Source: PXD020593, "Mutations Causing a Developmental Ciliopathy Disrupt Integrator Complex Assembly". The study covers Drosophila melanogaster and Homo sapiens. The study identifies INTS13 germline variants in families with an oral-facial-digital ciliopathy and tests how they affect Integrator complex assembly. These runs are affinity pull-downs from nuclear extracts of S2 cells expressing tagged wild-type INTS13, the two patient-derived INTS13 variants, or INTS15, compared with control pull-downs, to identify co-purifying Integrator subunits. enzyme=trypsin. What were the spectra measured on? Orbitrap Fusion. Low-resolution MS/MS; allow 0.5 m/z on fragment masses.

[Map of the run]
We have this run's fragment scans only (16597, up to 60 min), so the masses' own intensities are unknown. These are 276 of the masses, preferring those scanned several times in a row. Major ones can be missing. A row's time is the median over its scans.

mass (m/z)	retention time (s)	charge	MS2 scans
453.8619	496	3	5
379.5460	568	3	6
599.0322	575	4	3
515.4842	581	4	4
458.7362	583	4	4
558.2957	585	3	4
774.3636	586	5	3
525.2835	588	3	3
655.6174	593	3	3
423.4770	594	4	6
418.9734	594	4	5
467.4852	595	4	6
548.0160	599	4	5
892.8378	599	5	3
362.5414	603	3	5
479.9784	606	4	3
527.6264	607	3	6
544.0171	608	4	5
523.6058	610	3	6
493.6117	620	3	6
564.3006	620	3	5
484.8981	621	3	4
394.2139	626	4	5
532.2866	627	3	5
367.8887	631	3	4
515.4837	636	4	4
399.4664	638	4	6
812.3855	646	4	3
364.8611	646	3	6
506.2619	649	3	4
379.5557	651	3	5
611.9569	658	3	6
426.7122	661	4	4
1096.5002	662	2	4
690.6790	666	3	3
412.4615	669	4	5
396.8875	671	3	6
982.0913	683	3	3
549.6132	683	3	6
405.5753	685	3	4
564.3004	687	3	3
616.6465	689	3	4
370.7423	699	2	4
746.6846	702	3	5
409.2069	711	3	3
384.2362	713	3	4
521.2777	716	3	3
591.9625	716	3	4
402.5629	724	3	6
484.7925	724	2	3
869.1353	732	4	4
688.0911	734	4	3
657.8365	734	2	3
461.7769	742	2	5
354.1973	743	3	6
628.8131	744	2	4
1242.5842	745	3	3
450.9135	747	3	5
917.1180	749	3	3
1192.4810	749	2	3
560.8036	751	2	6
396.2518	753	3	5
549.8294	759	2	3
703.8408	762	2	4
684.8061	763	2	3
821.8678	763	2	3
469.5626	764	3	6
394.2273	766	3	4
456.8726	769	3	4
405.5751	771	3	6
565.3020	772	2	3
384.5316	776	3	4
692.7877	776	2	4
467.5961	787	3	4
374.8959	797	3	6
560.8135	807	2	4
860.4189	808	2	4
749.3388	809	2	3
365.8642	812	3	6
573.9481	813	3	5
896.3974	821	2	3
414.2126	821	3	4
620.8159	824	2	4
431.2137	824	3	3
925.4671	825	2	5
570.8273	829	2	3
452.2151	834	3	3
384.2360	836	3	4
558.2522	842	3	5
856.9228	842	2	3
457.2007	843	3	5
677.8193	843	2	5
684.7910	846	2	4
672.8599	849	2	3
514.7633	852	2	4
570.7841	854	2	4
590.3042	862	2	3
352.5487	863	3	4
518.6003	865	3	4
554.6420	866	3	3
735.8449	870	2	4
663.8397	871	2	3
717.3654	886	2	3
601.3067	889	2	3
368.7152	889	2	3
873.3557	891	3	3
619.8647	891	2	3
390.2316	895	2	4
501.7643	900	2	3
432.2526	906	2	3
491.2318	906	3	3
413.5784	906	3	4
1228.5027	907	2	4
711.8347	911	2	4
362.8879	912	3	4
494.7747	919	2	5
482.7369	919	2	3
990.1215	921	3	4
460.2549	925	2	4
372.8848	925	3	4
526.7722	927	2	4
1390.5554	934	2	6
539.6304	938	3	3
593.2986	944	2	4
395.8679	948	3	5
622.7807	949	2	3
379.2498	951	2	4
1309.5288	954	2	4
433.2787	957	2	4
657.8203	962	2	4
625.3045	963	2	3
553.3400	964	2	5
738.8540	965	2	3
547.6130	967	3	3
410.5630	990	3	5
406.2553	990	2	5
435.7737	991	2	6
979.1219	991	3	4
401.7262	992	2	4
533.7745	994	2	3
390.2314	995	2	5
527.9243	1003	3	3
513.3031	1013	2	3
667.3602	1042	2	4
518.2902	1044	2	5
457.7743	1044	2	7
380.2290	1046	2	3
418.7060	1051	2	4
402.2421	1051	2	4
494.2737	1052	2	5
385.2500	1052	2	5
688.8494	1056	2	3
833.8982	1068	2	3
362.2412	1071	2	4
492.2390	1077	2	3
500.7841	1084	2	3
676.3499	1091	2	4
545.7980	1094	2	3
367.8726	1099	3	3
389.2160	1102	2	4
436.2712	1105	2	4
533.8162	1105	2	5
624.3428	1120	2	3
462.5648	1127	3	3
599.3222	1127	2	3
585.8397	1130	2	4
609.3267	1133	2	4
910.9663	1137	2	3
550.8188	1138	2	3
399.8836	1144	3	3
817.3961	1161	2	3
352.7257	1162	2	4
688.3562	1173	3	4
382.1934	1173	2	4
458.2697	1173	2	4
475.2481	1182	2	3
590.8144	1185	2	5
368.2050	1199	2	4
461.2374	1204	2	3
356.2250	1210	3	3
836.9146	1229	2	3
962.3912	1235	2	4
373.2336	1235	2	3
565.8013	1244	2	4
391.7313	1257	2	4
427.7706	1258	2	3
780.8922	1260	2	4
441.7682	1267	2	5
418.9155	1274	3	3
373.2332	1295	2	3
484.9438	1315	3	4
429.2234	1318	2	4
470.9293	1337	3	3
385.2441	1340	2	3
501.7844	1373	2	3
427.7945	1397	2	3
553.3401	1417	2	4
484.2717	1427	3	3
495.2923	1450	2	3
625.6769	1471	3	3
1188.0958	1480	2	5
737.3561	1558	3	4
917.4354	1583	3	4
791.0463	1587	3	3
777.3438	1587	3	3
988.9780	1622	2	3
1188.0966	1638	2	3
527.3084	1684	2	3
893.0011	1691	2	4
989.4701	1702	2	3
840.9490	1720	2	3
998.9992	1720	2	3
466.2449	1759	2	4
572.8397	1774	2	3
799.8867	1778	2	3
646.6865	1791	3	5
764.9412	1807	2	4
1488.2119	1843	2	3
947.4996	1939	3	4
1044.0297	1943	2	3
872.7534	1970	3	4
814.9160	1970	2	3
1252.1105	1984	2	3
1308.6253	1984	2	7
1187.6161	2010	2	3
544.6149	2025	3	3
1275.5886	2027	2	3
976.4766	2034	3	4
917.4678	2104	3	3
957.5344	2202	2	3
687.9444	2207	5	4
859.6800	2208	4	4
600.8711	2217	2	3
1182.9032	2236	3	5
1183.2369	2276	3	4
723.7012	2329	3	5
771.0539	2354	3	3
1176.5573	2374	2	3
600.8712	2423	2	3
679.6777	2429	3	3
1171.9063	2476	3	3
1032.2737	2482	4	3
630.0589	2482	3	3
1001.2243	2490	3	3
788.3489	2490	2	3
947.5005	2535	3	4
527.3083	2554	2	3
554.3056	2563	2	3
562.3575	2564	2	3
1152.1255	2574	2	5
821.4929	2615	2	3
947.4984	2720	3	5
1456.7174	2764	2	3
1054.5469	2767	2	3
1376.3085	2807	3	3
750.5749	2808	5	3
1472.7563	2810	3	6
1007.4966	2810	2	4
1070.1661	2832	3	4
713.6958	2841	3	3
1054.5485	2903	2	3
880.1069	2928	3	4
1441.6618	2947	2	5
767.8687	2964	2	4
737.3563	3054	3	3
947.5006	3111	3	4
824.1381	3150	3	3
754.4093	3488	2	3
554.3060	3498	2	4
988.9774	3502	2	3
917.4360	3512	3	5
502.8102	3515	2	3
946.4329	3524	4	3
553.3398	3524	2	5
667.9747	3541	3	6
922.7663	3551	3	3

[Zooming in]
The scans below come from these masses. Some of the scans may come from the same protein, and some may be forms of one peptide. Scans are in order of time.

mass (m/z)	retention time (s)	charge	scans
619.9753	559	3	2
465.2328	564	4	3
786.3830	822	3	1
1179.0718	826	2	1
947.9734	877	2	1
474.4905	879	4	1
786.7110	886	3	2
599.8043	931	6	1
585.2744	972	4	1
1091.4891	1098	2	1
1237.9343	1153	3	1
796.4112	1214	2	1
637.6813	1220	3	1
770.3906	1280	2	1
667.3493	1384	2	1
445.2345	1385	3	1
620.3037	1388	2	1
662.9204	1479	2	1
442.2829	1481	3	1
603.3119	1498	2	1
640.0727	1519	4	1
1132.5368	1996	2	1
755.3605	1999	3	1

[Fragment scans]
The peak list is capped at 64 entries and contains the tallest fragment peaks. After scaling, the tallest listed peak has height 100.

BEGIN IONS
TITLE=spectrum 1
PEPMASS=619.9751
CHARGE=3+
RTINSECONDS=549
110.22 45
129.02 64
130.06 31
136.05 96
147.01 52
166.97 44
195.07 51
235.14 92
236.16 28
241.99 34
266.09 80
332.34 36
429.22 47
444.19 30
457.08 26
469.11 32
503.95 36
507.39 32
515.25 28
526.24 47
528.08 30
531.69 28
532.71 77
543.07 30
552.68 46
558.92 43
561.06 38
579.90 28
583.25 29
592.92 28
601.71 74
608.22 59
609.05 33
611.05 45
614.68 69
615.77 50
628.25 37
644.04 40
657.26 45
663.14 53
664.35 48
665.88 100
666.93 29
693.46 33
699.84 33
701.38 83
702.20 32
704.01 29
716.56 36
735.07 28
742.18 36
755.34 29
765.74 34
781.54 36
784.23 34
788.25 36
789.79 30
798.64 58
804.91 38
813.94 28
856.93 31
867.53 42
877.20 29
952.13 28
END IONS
Annotation:
147.01: y1 +K
469.11: y4 +HNA
526.24: y5 +G
663.14: y6 +H
877.20: y8 +LT
665.88: y12^2
444.19: y12^3
701.38: y13^2 +A
798.64: y15^2 +GH
532.71: y15^3
457.08: b4
528.08: b5 +A
129.02: y1-H2O
235.14: a2
332.34: y3 or y6^2
755.34: b14-NH3^2 or b14-H2O^2
110.22: immonium H
136.05: immonium Y
Best match: YVGHAPNQNLTHGHNAK (99%)
From: Paired amphipathic helix protein Sin3a (Sin3A, A0A0B4K765)

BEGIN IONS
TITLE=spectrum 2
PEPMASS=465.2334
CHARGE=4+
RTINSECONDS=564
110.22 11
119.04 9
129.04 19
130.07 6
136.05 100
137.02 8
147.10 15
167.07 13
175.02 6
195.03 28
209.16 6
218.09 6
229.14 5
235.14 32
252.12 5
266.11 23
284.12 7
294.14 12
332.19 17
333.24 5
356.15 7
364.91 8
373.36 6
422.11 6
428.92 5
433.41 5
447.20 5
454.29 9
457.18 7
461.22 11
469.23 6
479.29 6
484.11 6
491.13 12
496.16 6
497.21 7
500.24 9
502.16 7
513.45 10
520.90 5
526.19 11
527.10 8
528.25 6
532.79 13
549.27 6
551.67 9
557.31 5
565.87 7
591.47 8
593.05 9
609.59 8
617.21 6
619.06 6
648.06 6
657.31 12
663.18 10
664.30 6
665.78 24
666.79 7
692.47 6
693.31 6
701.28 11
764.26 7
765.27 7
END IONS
Same neutral mass as scan 1, at another charge and at about the same time. The peaks in common include that scan's b4, y1, y4, y5, y6, y12^2, y13^2 and y15^3.
Annotation:
147.10: y1 +K
218.09: y2 +A
332.19: y3 +N
469.23: y4 +H
526.19: y5 +G
663.18: y6 +H
764.26: y7 +T
665.78: y12^2
701.28: y13^2 +A
532.79: y15^3 +GH
457.18: b4
491.13: b9^2
129.04: y1-H2O
235.14: a2
500.24: a5
110.22: immonium H
136.05: immonium Y
Best match: YVGHAPNQNLTHGHNAK (99%)
From: Paired amphipathic helix protein Sin3a (Sin3A, A0A0B4K765)

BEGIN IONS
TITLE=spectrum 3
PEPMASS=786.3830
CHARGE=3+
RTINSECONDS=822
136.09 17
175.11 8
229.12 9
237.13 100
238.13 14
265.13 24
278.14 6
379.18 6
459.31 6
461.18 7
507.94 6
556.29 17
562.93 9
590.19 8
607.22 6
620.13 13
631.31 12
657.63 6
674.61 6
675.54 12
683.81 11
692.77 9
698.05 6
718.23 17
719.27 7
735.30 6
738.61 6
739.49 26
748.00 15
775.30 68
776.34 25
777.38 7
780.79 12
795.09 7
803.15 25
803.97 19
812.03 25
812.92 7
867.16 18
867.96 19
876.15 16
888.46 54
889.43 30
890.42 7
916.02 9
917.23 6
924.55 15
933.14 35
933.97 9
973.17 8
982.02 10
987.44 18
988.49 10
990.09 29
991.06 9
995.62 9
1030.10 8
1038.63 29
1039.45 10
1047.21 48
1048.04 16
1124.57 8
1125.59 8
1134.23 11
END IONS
Annotation:
175.11: y1 +R
461.18: y4 +NAT
631.31: y6 +GL
718.23: y7 +S
775.30: y8 +G
888.46: y9 +I
987.44: y10 +V
1124.57: y11 +H
562.93: y11^2
620.13: y12^2 +N
683.81: y13^2 +Q
748.00: y14^2 +Q
812.03: y15^2 +Q
876.15: y16^2 +Q
933.14: y17^2 +N
990.09: y18^2 +N
1047.21: y19^2 +N
265.13: b2 +TY
379.18: b3 +N
607.22: b5 +NN
556.29: y5-H2O
590.19: b5-NH3
237.13: a2
136.09: immonium Y
719.27: y7 M+1
776.34: y8 M+1
889.43: y9 M+1
988.49: y10 M+1
Best match: TYNNNQQQQNHVIGSGLNATR (99%)
From: Paired amphipathic helix protein Sin3a (Sin3A, A0A0B4K765)

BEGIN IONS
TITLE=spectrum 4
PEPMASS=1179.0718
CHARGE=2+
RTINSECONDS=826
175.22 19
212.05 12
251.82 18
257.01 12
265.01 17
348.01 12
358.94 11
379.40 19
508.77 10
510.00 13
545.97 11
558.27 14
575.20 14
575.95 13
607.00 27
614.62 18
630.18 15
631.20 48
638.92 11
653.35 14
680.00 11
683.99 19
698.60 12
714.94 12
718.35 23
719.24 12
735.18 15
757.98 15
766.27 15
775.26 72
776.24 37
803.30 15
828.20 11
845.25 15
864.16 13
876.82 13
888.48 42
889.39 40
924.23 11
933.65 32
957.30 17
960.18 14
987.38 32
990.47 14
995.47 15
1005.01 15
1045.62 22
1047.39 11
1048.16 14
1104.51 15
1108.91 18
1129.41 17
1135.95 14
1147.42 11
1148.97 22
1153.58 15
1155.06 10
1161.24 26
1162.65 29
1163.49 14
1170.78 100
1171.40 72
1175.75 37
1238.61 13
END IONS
Same neutral mass as scan 3, at another charge and at about the same time. The peaks in common include that scan's b5, y1, y6, y7, y8, y9, y10 and y13^2.
Annotation:
175.22: y1 +R
631.20: y6
718.35: y7 +S
775.26: y8 +G
888.48: y9 +I
987.38: y10 +V
1238.61: y12 +NH
683.99: y13^2 +Q
265.01: b2 +TY
607.00: b5 +NNN
735.18: b6 +Q
845.25: b7-H2O
1170.78: prec-NH3^2
719.24: y7 M+1
776.24: y8 M+1
Best match: TYNNNQQQQNHVIGSGLNATR (99%)
From: Paired amphipathic helix protein Sin3a (Sin3A, A0A0B4K765)

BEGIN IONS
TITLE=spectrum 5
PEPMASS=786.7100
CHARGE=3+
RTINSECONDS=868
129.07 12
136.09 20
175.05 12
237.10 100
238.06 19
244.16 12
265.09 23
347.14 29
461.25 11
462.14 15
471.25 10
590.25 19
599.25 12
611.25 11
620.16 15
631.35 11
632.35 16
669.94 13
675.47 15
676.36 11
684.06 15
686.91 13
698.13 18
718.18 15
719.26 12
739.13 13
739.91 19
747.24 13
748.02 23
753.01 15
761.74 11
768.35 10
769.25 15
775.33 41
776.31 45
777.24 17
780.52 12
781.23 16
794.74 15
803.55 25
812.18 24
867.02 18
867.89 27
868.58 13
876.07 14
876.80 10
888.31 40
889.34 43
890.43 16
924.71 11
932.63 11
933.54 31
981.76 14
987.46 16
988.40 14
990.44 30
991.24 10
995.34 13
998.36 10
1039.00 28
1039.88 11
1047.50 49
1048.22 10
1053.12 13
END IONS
Annotation:
175.05: y1 +R
347.14: y3 +AT
462.14: y4 +N[+0.9840]
632.35: y6 +GL
776.31: y8 +GS
889.34: y9 +I
620.16: y12^2 +NHV
933.54: y17^2
990.44: y18^2 +N
1047.50: y19^2 +N
265.09: b2 +TY
590.25: b5-NH3
718.18: b6-NH3
237.10: a2
136.09: immonium Y
777.24: y8 M+1
890.43: y9 M+1
Best match: TYNNNQQQQNHVIGSGLN[+0.9840]ATR (50%); or TYNNN[+0.9840]QQQQNHVIGSGLNATR (15%); or TYNN[+0.9840]NQQQQNHVIGSGLNATR (10%); or TYNNNQQQQN[+0.9840]HVIGSGLNATR (10%)
The site of the modification is ambiguous.
From: Paired amphipathic helix protein Sin3a (Sin3A, A0A0B4K765)

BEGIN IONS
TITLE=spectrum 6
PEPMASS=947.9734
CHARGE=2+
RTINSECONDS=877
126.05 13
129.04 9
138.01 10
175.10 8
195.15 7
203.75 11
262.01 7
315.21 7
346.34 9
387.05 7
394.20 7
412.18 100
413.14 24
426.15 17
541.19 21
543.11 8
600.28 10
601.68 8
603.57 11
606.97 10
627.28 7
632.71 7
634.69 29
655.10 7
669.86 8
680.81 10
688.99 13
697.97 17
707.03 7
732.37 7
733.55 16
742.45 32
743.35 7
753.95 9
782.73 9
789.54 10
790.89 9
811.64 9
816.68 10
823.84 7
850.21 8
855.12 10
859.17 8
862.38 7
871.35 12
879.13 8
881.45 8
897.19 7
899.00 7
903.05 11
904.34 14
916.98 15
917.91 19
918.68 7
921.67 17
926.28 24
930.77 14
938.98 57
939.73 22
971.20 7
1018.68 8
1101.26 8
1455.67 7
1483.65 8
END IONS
Annotation:
315.21: y3 +PAK
412.18: y4 +P
627.28: y7 +SGA
426.15: b4
541.19: b5 +D
897.19: b9
1483.65: b15
742.45: b15^2
790.89: b16^2 +P
394.20: y4-H2O
600.28: a6
1455.67: a15
129.04: a1 or y1-H2O
634.69: y13^2 or b12^2
938.98: prec-H2O^2
939.73: prec-NH3^2
413.14: y4 M+1
Best match: RPGDDSLVGHYASGAPPAK (90%)
From: Paired amphipathic helix protein Sin3a (Sin3A, A0A0B4K765)

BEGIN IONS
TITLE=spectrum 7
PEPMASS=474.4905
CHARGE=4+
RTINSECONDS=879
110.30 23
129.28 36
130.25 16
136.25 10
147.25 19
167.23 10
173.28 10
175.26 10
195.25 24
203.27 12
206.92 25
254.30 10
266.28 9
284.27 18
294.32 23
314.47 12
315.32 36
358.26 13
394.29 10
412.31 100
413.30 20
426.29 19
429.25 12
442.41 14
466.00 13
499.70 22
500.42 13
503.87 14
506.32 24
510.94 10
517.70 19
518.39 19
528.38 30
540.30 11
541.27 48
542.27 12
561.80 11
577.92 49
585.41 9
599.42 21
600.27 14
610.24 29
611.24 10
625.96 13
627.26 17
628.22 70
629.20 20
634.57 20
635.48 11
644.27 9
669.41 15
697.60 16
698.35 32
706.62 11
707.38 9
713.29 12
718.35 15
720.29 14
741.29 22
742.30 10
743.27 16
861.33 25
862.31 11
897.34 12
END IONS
Same neutral mass as scan 6, in a different charge state and at about the same time. Recurring here: that scan's b4, b5, b9, y3, y4 and y7.
Annotation:
147.25: y1 +K
315.32: y3 +PA
412.31: y4 +P
540.30: y6 +GA
627.26: y7 +S
698.35: y8 +A
499.70: y10^2 +HY
528.38: y11^2 +G
577.92: y12^2 +V
634.57: y13^2 +L
254.30: b2 +RP
426.29: b4 +GD
541.27: b5 +D
628.22: b6 +S
741.29: b7 +L
897.34: b9 +VG
517.70: b10^2 +H
599.42: b11^2 +Y
129.28: a1 or y1-H2O
610.24: b6-H2O or y7-NH3
136.25: immonium Y
413.30: y4 M+1
542.27: b5 M+1
629.20: b6 M+1
Best match: RPGDDSLVGHYASGAPPAK (99%)
From: Paired amphipathic helix protein Sin3a (Sin3A, A0A0B4K765)

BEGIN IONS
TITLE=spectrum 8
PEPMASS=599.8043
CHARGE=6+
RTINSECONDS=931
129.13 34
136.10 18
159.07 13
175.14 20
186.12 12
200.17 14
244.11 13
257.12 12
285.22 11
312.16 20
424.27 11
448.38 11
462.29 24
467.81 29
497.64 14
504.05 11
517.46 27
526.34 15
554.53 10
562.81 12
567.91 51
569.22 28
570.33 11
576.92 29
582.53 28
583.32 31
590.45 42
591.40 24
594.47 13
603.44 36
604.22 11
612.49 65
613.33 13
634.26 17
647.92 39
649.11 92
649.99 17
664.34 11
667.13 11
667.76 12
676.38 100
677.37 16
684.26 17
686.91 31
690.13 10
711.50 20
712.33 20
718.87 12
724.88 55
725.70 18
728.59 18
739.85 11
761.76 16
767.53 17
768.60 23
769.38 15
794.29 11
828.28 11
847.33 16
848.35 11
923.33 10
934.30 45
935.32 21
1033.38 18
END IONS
Annotation:
175.14: y1 +R
312.16: y2 +H
569.22: y4 +KE
684.26: y5 +D
847.33: y6 +Y
934.30: y7 +S
467.81: y7^2
1033.38: y8 +V
739.85: y13^2
649.11: y18^3
686.91: y19^3 +I
724.88: y20^3 +N
767.53: y22^3 +GA
129.13: b2 +GA
186.12: b3 +G
285.22: b4 +V
462.29: b10^2
526.34: b12^2 +AG
576.92: b13^2 +T
612.49: b14^2 +A
647.92: b15^2 +A
676.38: b16^2 +G
424.27: y6^2 or y3-NH3
517.46: y8^2 or b12-H2O^2
136.10: immonium Y
570.33: y4 M+1
848.35: y6 M+1
935.32: y7 M+1
Best match: GAGVGGHHHLAGTAAGANIGRPGVGASVMVSYDKEHR (99%)
From: Paired amphipathic helix protein Sin3a (Sin3A, A0A0B4K765)

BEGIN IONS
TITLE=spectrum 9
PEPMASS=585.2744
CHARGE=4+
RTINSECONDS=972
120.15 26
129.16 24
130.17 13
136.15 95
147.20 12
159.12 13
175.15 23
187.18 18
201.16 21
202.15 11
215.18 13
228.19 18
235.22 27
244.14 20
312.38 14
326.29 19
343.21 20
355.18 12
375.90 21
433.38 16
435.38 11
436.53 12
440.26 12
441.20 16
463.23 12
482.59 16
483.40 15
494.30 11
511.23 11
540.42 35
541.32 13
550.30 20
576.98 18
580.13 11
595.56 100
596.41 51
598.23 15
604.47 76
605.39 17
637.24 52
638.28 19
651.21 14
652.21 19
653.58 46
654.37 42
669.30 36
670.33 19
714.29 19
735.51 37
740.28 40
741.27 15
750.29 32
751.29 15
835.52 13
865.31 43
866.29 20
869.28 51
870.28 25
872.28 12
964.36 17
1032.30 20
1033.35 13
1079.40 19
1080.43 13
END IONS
Annotation:
175.15: y1 +R
463.23: y3 +C[+57.0215]K
550.30: y4 +S
637.24: y5 +S
750.29: y6 +L
865.31: y7 +D
433.38: y7^2
964.36: y8 +V
1079.40: y9 +D
540.42: y9^2
604.47: y10^2 +Q
653.58: y11^2 +V
735.51: y12^2 +Y
835.52: y14^2 +AE
159.12: b2 +GT
511.23: b5 +SHQ
598.23: b6 +S
669.30: b7 +A
740.28: b8 +A
869.28: b9 +E
435.38: b9^2
1032.30: b10 +Y
580.13: b6-H2O
651.21: b7-H2O
652.21: b7-NH3
136.15: immonium Y
638.28: y5 M+1
670.33: b7 M+1
741.27: b8 M+1
751.29: y6 M+1
866.29: y7 M+1
870.28: b9 M+1
1033.35: b10 M+1
1080.43: y9 M+1
Best match: GTSHQSAAEYVQDVDLSSC[+57.0215]KR (99%)
From: Paired amphipathic helix protein Sin3a (Sin3A, A0A0B4K765)

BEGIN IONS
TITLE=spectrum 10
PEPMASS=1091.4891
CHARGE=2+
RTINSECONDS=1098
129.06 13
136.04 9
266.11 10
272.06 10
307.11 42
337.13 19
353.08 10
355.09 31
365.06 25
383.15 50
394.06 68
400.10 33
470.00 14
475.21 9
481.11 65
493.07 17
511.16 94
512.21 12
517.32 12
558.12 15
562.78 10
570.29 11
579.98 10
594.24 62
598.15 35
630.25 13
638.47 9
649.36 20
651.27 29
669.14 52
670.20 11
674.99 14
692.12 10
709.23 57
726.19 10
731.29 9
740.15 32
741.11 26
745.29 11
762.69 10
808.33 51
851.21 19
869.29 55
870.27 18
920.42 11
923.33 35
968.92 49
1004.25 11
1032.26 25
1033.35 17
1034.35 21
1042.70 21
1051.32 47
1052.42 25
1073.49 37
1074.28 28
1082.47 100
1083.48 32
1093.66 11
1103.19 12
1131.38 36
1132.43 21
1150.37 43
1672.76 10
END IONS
Relative to scan 9, this peptide measures about 156.10 Da lighter. Shared peaks include that scan's b5, b6, b7, b8, b9 and b10. Moved by the same mass: scan 9's y3 to 307.11 (y2 here), y4 to 394.06 (y3 here), y5 to 481.11 (y4 here), y6 to 594.24 (y5 here), y7 to 709.23 (y6 here).
Annotation:
307.11: y2 +C[+57.0215]K
394.06: y3 +S
481.11: y4 +S
594.24: y5 +L
709.23: y6 +D
808.33: y7 +V
923.33: y8 +D
1051.32: y9 +Q
1150.37: y10 +V
968.92: y17^2
383.15: b4
511.16: b5 +Q
598.15: b6 +S
669.14: b7 +A
740.15: b8 +A
869.29: b9 +E
1032.26: b10 +Y
1131.38: b11 +V
630.25: b12^2 +Q
129.06: y1-H2O
692.12: y6-NH3
1034.35: y9-NH3
365.06: b4-H2O
493.07: b5-H2O
651.27: b7-H2O
851.21: b9-H2O
355.09: a4
1082.47: prec-H2O^2
136.04: immonium Y
512.21: b5 M+1
670.20: b7 M+1
870.27: b9 M+1
1052.42: y9 M+1
Best match: GTSHQSAAEYVQDVDLSSC[+57.0215]K (99%)
From: Paired amphipathic helix protein Sin3a (Sin3A, A0A0B4K765)

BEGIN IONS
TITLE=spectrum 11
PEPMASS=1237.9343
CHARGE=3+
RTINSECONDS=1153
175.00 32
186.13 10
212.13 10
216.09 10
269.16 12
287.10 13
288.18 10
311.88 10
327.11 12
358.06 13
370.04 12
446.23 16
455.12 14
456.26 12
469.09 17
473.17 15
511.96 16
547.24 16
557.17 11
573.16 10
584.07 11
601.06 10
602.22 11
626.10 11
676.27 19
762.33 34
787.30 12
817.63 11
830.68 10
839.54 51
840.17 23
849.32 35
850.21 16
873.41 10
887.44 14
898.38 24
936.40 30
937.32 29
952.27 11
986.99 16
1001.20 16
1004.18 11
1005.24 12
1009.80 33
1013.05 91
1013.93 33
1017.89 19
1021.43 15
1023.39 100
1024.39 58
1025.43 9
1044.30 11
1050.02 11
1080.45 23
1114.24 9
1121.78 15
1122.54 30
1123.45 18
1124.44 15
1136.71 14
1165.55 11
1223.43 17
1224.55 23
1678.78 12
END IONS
Annotation:
175.00: y1 +R
446.23: y4 +GTI
547.24: y5 +T
762.33: y7 +SQ
849.32: y8 +S
936.40: y9 +S
1023.39: y10 +S
1122.54: y11 +V
1223.43: y12 +T
676.27: y13^2 +Q
839.54: y17^2
287.10: b3 +ANT
358.06: b4 +A
473.17: b5 +D
601.06: b7 +GA
1017.89: b22^2
455.12: b5-H2O
584.07: b7-NH3
898.38: b10-NH3
573.16: a7
850.21: y8 M+1
1123.45: y11 M+1
Best match: ANTADGANTVQIHVTGGGAANNPASAQTVSSSSQTGTIR (90%)
From: Paired amphipathic helix protein Sin3a (Sin3A, A0A0B4K765)

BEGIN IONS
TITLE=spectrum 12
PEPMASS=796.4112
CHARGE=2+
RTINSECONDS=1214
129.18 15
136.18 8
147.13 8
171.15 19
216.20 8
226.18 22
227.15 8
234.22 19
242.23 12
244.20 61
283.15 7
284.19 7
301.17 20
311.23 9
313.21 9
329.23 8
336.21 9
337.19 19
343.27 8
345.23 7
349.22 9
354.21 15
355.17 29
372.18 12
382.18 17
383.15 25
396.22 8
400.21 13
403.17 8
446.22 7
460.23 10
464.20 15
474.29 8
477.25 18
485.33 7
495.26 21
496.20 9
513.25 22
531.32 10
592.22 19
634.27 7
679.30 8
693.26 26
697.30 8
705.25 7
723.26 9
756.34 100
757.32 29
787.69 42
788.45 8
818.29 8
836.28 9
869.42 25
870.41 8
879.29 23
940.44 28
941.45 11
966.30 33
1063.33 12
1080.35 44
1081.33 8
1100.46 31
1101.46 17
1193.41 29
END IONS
Annotation:
147.13: y1 +K
244.20: y2 +P
343.27: y3 +V
531.32: y5 +ST
756.34: y7 +PQ
869.42: y8 +L
940.44: y9 +A
1100.46: y10 +C[+57.0215]
171.15: b2 +LG
329.23: b4 +AS
723.26: b7 +YC[+57.0215]A
836.28: b8 +L
226.18: y2-H2O
513.25: y5-H2O
634.27: b6-H2O
705.25: b7-H2O
818.29: b8-H2O
301.17: a4
464.20: a5
787.69: prec-H2O^2
757.32: y7 M+1
870.41: y8 M+1
941.45: y9 M+1
1101.46: y10 M+1
Best match: LGASYC[+57.0215]ALPQSTVPK (99%)
From: Paired amphipathic helix protein Sin3a (Sin3A, A0A0B4K765)

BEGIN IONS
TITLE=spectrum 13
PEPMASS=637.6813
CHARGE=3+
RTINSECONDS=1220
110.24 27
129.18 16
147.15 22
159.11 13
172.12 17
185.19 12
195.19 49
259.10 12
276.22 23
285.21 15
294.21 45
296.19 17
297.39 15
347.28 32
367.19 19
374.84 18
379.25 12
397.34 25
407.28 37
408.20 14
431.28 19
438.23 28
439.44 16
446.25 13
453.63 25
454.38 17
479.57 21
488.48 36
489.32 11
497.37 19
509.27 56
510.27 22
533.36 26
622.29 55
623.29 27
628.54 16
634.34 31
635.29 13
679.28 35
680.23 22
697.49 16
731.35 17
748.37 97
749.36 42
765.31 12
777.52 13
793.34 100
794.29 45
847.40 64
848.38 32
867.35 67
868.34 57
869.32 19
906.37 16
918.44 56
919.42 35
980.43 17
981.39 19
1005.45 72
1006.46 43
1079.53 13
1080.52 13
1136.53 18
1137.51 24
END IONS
Annotation:
147.15: y1 +K
347.28: y3 +SI
446.25: y4 +V
533.36: y5 +S
634.34: y6 +T
748.37: y7 +N
374.84: y7^2
847.40: y8 +V
918.44: y9 +A
1005.45: y10 +S
159.11: b2 +SA
296.19: b3 +H
367.19: b4 +A
438.23: b5 +A
509.27: b6 +A
622.29: b7 +I
679.28: b8 +G
793.34: b9 +N
397.34: b9^2
906.37: b10 +L
453.63: b10^2
497.37: b11^2 +S
731.35: y7-NH3
510.27: b6 M+1
623.29: b7 M+1
635.29: y6 M+1
749.36: y7 M+1
794.29: b9 M+1
848.38: y8 M+1
919.42: y9 M+1
1006.46: y10 M+1
Best match: SAHAAAIGNLSAVNTSVSIK (99%)
From: Paired amphipathic helix protein Sin3a (Sin3A, A0A0B4K765)

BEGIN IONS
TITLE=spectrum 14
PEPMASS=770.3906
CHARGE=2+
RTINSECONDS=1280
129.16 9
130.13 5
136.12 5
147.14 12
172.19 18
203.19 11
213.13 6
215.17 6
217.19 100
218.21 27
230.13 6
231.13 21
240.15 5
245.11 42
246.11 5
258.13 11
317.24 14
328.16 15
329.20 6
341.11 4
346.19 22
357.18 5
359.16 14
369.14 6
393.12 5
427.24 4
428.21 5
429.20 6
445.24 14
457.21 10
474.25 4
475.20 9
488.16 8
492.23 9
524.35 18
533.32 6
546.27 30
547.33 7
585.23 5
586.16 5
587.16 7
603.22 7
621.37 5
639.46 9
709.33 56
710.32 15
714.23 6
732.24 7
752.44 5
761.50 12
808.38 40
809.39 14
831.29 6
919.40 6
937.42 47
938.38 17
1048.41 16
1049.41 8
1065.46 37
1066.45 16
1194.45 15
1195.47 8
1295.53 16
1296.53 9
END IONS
Annotation:
147.14: y1 +K
317.24: y3 +VA
445.24: y4 +Q
546.27: y5 +T
709.33: y6 +Y
808.38: y7 +V
937.42: y8 +E
1065.46: y9 +Q
533.32: y9^2
1194.45: y10 +E
1295.53: y11 +T
245.11: b2 +ML
346.19: b3 +T
475.20: b4 +E
603.22: b5 +Q
732.24: b6 +E
831.29: b7 +V
427.24: y4-H2O
428.21: y4-NH3
919.40: y8-H2O
1048.41: y9-NH3
524.35: y9-H2O^2
639.46: y11-H2O^2
328.16: b3-H2O
457.21: b4-H2O
585.23: b5-H2O
586.16: b5-NH3
714.23: b6-H2O
217.19: a2
761.50: prec-H2O^2
136.12: immonium Y
547.33: y5 M+1
710.32: y6 M+1
809.39: y7 M+1
938.38: y8 M+1
1049.41: y9-NH3 M+1
1066.45: y9 M+1
1296.53: y11 M+1
Best match: MLTEQEVYTQVAK (99%)
From: Paired amphipathic helix protein Sin3a (Sin3A, A0A0B4K765)

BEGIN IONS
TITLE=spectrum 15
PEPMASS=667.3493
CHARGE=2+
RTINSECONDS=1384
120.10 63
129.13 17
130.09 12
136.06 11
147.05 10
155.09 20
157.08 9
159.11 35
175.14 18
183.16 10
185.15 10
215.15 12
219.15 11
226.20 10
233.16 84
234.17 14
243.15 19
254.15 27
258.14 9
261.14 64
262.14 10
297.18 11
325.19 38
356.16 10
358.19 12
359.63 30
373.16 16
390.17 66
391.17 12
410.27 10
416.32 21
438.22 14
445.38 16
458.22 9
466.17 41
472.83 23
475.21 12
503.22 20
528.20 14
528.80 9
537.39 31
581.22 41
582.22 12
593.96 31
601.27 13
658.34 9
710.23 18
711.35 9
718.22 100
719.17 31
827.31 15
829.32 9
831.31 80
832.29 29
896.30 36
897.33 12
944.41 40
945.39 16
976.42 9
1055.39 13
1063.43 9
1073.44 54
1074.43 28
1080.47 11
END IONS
Annotation:
175.14: y1 +R
466.17: y3 +YQ
581.22: y4 +D
718.22: y5 +H
359.63: y5^2
831.31: y6 +L
416.32: y6^2
944.41: y7 +I
472.83: y7^2
1073.44: y8 +E
537.39: y8^2
593.96: y9^2 +L
261.14: b2 +FL
390.17: b3 +E
503.22: b4 +I
157.08: y1-H2O
243.15: b2-H2O
233.16: a2
475.21: a4
658.34: prec-H2O^2
136.06: immonium Y
391.17: b3 M+1
582.22: y4 M+1
719.17: y5 M+1
832.29: y6 M+1
945.39: y7 M+1
1074.43: y8 M+1
Best match: FLEILHDYQR (99%)
From: Paired amphipathic helix protein Sin3a (Sin3A, A0A0B4K765)

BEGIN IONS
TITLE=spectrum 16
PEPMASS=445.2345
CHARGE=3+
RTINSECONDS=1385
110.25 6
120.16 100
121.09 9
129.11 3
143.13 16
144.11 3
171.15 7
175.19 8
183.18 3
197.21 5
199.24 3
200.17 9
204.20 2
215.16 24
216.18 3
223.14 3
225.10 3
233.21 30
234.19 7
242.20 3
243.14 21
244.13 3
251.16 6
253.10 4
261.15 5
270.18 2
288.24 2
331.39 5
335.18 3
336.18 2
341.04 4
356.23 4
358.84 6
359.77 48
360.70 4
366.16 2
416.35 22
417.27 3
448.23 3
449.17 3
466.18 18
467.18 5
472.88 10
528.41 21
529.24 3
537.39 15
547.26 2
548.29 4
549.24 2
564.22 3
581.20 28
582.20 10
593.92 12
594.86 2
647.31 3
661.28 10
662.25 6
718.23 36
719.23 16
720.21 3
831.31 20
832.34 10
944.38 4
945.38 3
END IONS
Same neutral mass as scan 15, in a different charge state and at about the same time. Recurring here: that scan's y5, y5^2, y6, y6^2, y7, y7^2, y8^2 and y9^2.
Annotation:
175.19: y1 +R
466.18: y3 +YQ
581.20: y4 +D
718.23: y5 +H
359.77: y5^2
831.31: y6 +L
416.35: y6^2
944.38: y7 +I
472.88: y7^2
537.39: y8^2 +E
593.92: y9^2 +L
261.15: b2 +FL
449.17: y3-NH3
564.22: y4-NH3
528.41: y8-H2O^2
243.14: b2-H2O
233.21: a2
120.16: immonium F
467.18: y3 M+1
582.20: y4 M+1
719.23: y5 M+1
832.34: y6 M+1
945.38: y7 M+1
Best match: FLEILHDYQR (99%)
From: Paired amphipathic helix protein Sin3a (Sin3A, A0A0B4K765)

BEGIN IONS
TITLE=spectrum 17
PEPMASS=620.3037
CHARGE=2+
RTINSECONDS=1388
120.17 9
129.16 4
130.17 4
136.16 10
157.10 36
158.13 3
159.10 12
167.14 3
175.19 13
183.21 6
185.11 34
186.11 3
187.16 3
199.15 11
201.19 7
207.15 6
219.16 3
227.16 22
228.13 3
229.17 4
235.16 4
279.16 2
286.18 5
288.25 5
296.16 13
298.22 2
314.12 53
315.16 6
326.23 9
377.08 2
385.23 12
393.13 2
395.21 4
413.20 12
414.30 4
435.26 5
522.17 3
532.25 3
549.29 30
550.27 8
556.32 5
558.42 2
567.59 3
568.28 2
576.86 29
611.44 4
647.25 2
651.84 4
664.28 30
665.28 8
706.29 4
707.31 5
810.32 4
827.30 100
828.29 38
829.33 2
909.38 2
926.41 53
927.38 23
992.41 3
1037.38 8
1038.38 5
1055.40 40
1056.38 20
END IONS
Annotation:
175.19: y1 +R
288.25: y2 +L
435.26: y3 +F
549.29: y4 +N
664.28: y5 +D
827.30: y6 +Y
926.41: y7 +V
1055.40: y8 +E
576.86: y9^2 +P
185.11: b2 +SP
314.12: b3 +E
413.20: b4 +V
532.25: y4-NH3
647.25: y5-NH3
810.32: y6-NH3
909.38: y7-NH3
167.14: b2-H2O
296.16: b3-H2O
395.21: b4-H2O
157.10: a2
286.18: a3
385.23: a4
611.44: prec-H2O^2
120.17: immonium F
136.16: immonium Y
550.27: y4 M+1
665.28: y5 M+1
828.29: y6 M+1
927.38: y7 M+1
1056.38: y8 M+1
Best match: SPEVYDNFLR (99%)
From: Paired amphipathic helix protein Sin3a (Sin3A, A0A0B4K765)

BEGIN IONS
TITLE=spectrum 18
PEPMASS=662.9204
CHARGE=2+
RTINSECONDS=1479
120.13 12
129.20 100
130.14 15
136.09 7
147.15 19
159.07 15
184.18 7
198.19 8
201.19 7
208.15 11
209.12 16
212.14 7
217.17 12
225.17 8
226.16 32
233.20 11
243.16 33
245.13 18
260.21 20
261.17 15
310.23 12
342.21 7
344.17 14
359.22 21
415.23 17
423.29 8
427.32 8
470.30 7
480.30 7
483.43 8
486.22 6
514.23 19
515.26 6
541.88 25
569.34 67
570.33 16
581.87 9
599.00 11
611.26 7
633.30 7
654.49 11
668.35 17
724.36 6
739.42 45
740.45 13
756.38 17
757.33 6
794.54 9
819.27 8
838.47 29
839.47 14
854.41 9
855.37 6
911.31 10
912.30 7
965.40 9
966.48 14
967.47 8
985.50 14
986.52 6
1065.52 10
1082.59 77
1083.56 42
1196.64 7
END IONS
Annotation:
147.15: y1 +K
260.21: y2 +L
359.22: y3 +V
569.34: y5 +PI
668.35: y6 +V
739.42: y7 +A
838.47: y8 +V
985.50: y9 +F
1082.59: y10 +P
541.88: y10^2
1196.64: y11 +N
599.00: y11^2
243.16: b2 +KN
756.38: b7
427.32: b8^2 +P
966.48: b9 +I
1065.52: b10 +V
342.21: y3-NH3
225.17: b2-H2O
226.16: b2-NH3
470.30: b4-NH3
120.13: immonium F
570.33: y5 M+1
740.45: y7 M+1
757.33: b7 M+1
839.47: y8 M+1
967.47: b9 M+1
986.52: y9 M+1
1083.56: y10 M+1
Best match: KNPFVAVPIVLK (99%)
From: Paired amphipathic helix protein Sin3a (Sin3A, A0A0B4K765)

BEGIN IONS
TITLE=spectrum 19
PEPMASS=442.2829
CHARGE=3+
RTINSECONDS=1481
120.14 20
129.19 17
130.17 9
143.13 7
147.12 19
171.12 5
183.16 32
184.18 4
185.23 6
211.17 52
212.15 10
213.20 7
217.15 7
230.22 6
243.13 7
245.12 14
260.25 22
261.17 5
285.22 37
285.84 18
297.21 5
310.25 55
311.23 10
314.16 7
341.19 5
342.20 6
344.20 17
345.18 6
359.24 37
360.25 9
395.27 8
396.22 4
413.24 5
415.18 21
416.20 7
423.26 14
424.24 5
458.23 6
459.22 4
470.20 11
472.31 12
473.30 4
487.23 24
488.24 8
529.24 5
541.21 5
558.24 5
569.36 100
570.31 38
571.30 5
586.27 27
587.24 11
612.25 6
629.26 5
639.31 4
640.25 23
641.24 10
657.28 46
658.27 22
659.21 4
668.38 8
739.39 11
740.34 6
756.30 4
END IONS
The same neutral mass as scan 18, in a different charge state and at about the same time. The peaks in common include that scan's y1, y2, y3, y5 and y6.
Annotation:
147.12: y1 +K
260.25: y2 +L
359.24: y3 +V
472.31: y4 +I
569.36: y5 +P
285.22: y5^2
668.38: y6 +V
487.23: b4
586.27: b5 +V
657.28: b6 +A
341.19: y3-H2O
342.20: y3-NH3
470.20: b4-NH3
639.31: b6-H2O
739.39: y7 or b7-NH3
120.14: immonium F
360.25: y3 M+1
473.30: y4 M+1
488.24: b4 M+1
570.31: y5 M+1
587.24: b5 M+1
658.27: b6 M+1
Best match: KNPFVAVPIVLK (99%)
From: Paired amphipathic helix protein Sin3a (Sin3A, A0A0B4K765)

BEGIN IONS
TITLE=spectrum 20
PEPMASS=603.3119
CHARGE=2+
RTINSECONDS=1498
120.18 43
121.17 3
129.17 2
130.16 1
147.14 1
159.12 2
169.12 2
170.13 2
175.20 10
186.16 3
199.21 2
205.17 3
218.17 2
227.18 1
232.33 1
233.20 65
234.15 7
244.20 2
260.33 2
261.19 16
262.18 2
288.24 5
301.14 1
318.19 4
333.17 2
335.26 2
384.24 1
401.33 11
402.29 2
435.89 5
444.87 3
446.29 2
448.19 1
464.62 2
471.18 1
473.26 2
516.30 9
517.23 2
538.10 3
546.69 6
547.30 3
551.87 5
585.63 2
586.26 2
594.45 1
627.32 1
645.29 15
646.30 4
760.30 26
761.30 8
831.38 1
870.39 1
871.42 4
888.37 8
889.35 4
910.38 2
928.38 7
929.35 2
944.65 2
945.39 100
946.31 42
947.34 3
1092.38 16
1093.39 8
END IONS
Annotation:
175.20: y1 +R
288.24: y2 +L
401.33: y3 +L
516.30: y4 +D
645.29: y5 +E
760.30: y6 +D
888.37: y7 +Q
444.87: y7^2
945.39: y8 +G
1092.38: y9 +F
546.69: y9^2
261.19: b2 +LF
318.19: b3 +G
871.42: y7-NH3
928.38: y8-NH3
233.20: a2
120.18: immonium F
402.29: y3 M+1
517.23: y4 M+1
646.30: y5 M+1
761.30: y6 M+1
889.35: y7 M+1
929.35: y8-NH3 M+1
946.31: y8 M+1
1093.39: y9 M+1
Best match: LFGQDEDLLR (99%)
From: Paired amphipathic helix protein Sin3a (Sin3A, A0A0B4K765)

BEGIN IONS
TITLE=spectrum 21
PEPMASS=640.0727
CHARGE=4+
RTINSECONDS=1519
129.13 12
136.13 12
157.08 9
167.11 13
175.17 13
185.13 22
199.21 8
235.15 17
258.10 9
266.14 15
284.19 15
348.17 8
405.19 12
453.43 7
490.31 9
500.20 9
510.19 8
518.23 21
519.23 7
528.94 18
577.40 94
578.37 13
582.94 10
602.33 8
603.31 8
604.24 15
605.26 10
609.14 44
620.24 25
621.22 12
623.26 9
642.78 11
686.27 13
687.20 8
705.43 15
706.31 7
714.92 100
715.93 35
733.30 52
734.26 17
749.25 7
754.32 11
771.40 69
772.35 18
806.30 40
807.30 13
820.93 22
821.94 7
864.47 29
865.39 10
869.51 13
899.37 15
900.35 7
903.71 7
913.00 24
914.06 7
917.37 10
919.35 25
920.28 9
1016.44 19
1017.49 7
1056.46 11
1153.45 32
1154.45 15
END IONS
Annotation:
175.17: y1 +R
490.31: y4 +SLD
604.24: y5 +N
806.30: y7 +SD
919.35: y8 +I
1056.46: y9 +H
528.94: y9^2
1153.45: y10 +P
577.40: y10^2
642.78: y11^2 +M
686.27: y12^2 +S
714.92: y13^2 +G
771.40: y14^2 +I
820.93: y15^2 +V
864.47: y16^2 +S
913.00: y17^2 +P
609.14: y17^3
749.25: y21^3
620.24: b6
733.30: b7 +I
917.37: b9 +PS
1016.44: b10 +V
899.37: b9-H2O
157.08: b3^2 or y1-H2O
136.13: immonium Y
621.22: b6 M+1
734.26: b7 M+1
807.30: y7 M+1
920.28: y8 M+1
1017.49: b10 M+1
1154.45: y10 M+1
Best match: KSPSYGIPSVIGSMPHISDNSLDR (99%)
From: Paired amphipathic helix protein Sin3a (Sin3A, A0A0B4K765)

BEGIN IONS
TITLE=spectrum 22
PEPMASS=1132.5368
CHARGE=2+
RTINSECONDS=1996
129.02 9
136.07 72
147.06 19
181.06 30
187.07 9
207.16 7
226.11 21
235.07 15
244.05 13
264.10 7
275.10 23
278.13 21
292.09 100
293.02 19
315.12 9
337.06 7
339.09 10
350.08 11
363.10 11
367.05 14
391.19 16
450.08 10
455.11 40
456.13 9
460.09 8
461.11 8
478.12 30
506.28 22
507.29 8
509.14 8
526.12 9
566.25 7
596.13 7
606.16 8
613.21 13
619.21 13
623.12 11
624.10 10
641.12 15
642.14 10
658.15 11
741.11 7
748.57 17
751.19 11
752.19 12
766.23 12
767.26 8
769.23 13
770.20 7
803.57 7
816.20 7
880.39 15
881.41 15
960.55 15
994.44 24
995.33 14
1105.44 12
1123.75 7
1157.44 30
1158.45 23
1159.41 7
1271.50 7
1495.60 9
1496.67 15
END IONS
Annotation:
147.06: y1 +K
278.13: y2 +M
391.19: y3 +I
506.28: y4 +D
619.21: y5 +L
766.23: y6 +F
880.39: y7 +N
1157.44: y9 +YN
1495.60: y12 +PQI
748.57: y12^2
292.09: b2 +YQ
455.11: b3 +Y
526.12: b4 +A
641.12: b5 +D
769.23: b6 +Q
129.02: y1-H2O
803.57: y13-H2O^2
275.10: b2-NH3
509.14: b4-NH3
623.12: b5-H2O
751.19: b6-H2O
752.19: b6-NH3
264.10: a2
613.21: a5
994.44: y8 or b8
1123.75: prec-H2O^2
456.13: b3 M+1
507.29: y4 M+1
770.20: b6 M+1
1158.45: y9 M+1
Best match: YQYADQPQIYNNFLDIMK (99%)
From: Paired amphipathic helix protein Sin3a (Sin3A, A0A0B4K765)

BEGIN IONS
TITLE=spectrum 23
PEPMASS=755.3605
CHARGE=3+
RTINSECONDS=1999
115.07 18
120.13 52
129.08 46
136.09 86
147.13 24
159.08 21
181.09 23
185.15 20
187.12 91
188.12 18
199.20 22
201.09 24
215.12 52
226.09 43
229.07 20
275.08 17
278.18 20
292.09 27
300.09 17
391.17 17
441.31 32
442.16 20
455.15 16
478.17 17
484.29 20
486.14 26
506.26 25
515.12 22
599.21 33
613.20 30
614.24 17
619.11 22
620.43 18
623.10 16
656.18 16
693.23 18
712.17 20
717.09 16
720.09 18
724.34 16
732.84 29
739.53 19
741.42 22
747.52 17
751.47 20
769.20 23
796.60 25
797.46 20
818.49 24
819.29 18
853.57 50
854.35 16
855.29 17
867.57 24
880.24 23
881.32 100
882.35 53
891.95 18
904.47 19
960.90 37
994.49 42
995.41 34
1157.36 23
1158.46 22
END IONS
The same neutral mass as scan 22, at another charge and at about the same time. Shared peaks include that scan's b2, b3, b6, y1, y2, y3 and y4.
Annotation:
147.13: y1 +K
278.18: y2 +M
391.17: y3 +I
506.26: y4 +D
994.49: y8
292.09: b2 +YQ
455.15: b3 +Y
769.20: b6 +ADQ
880.24: b14^2
129.08: y1-H2O
739.53: y12-H2O^2
275.08: b2-NH3
120.13: immonium F
136.09: immonium Y
Best match: YQYADQPQIYNNFLDIMK (99%)
From: Paired amphipathic helix protein Sin3a (Sin3A, A0A0B4K765)

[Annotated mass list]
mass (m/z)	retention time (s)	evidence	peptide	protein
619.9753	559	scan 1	YVGHAPNQNLTHGHNAK	Sin3A
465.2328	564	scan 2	YVGHAPNQNLTHGHNAK	Sin3A
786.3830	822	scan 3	TYNNNQQQQNHVIGSGLNATR	Sin3A
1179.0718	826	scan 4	TYNNNQQQQNHVIGSGLNATR	Sin3A
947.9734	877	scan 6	RPGDDSLVGHYASGAPPAK	Sin3A
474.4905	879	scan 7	RPGDDSLVGHYASGAPPAK	Sin3A
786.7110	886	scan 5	TYNNNQQQQNHVIGSGLN[+0.9840]ATR (site uncertain)	Sin3A
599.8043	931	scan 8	GAGVGGHHHLAGTAAGANIGRPGVGASVMVSYDKEHR	Sin3A
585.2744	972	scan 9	GTSHQSAAEYVQDVDLSSC[+57.0215]KR	Sin3A
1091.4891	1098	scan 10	GTSHQSAAEYVQDVDLSSC[+57.0215]K	Sin3A
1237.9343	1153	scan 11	ANTADGANTVQIHVTGGGAANNPASAQTVSSSSQTGTIR	Sin3A
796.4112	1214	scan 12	LGASYC[+57.0215]ALPQSTVPK	Sin3A
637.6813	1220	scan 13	SAHAAAIGNLSAVNTSVSIK	Sin3A
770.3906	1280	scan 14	MLTEQEVYTQVAK	Sin3A
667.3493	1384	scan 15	FLEILHDYQR	Sin3A
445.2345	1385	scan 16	FLEILHDYQR	Sin3A
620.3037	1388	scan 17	SPEVYDNFLR	Sin3A
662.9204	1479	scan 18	KNPFVAVPIVLK	Sin3A
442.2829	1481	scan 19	KNPFVAVPIVLK	Sin3A
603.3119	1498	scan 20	LFGQDEDLLR	Sin3A
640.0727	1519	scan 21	KSPSYGIPSVIGSMPHISDNSLDR	Sin3A
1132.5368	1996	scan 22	YQYADQPQIYNNFLDIMK	Sin3A
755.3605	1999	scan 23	YQYADQPQIYNNFLDIMK	Sin3A

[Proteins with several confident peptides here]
- Scans 1, 2, 3, 4, 5, 6, 7, 8, 9, 10, 11, 12, 13, 14, 15, 16, 17, 18, 19, 20, 21, 22 and 23: 16 peptides of Paired amphipathic helix protein Sin3a (Sin3A, A0A0B4K765). These scans cover residues 167-205, 284-301, 593-602, 617-639, 708-748, 769-805, 813-853, 881-899, 934-943, 1015-1050 and 1173-1184 of its 2066 residues.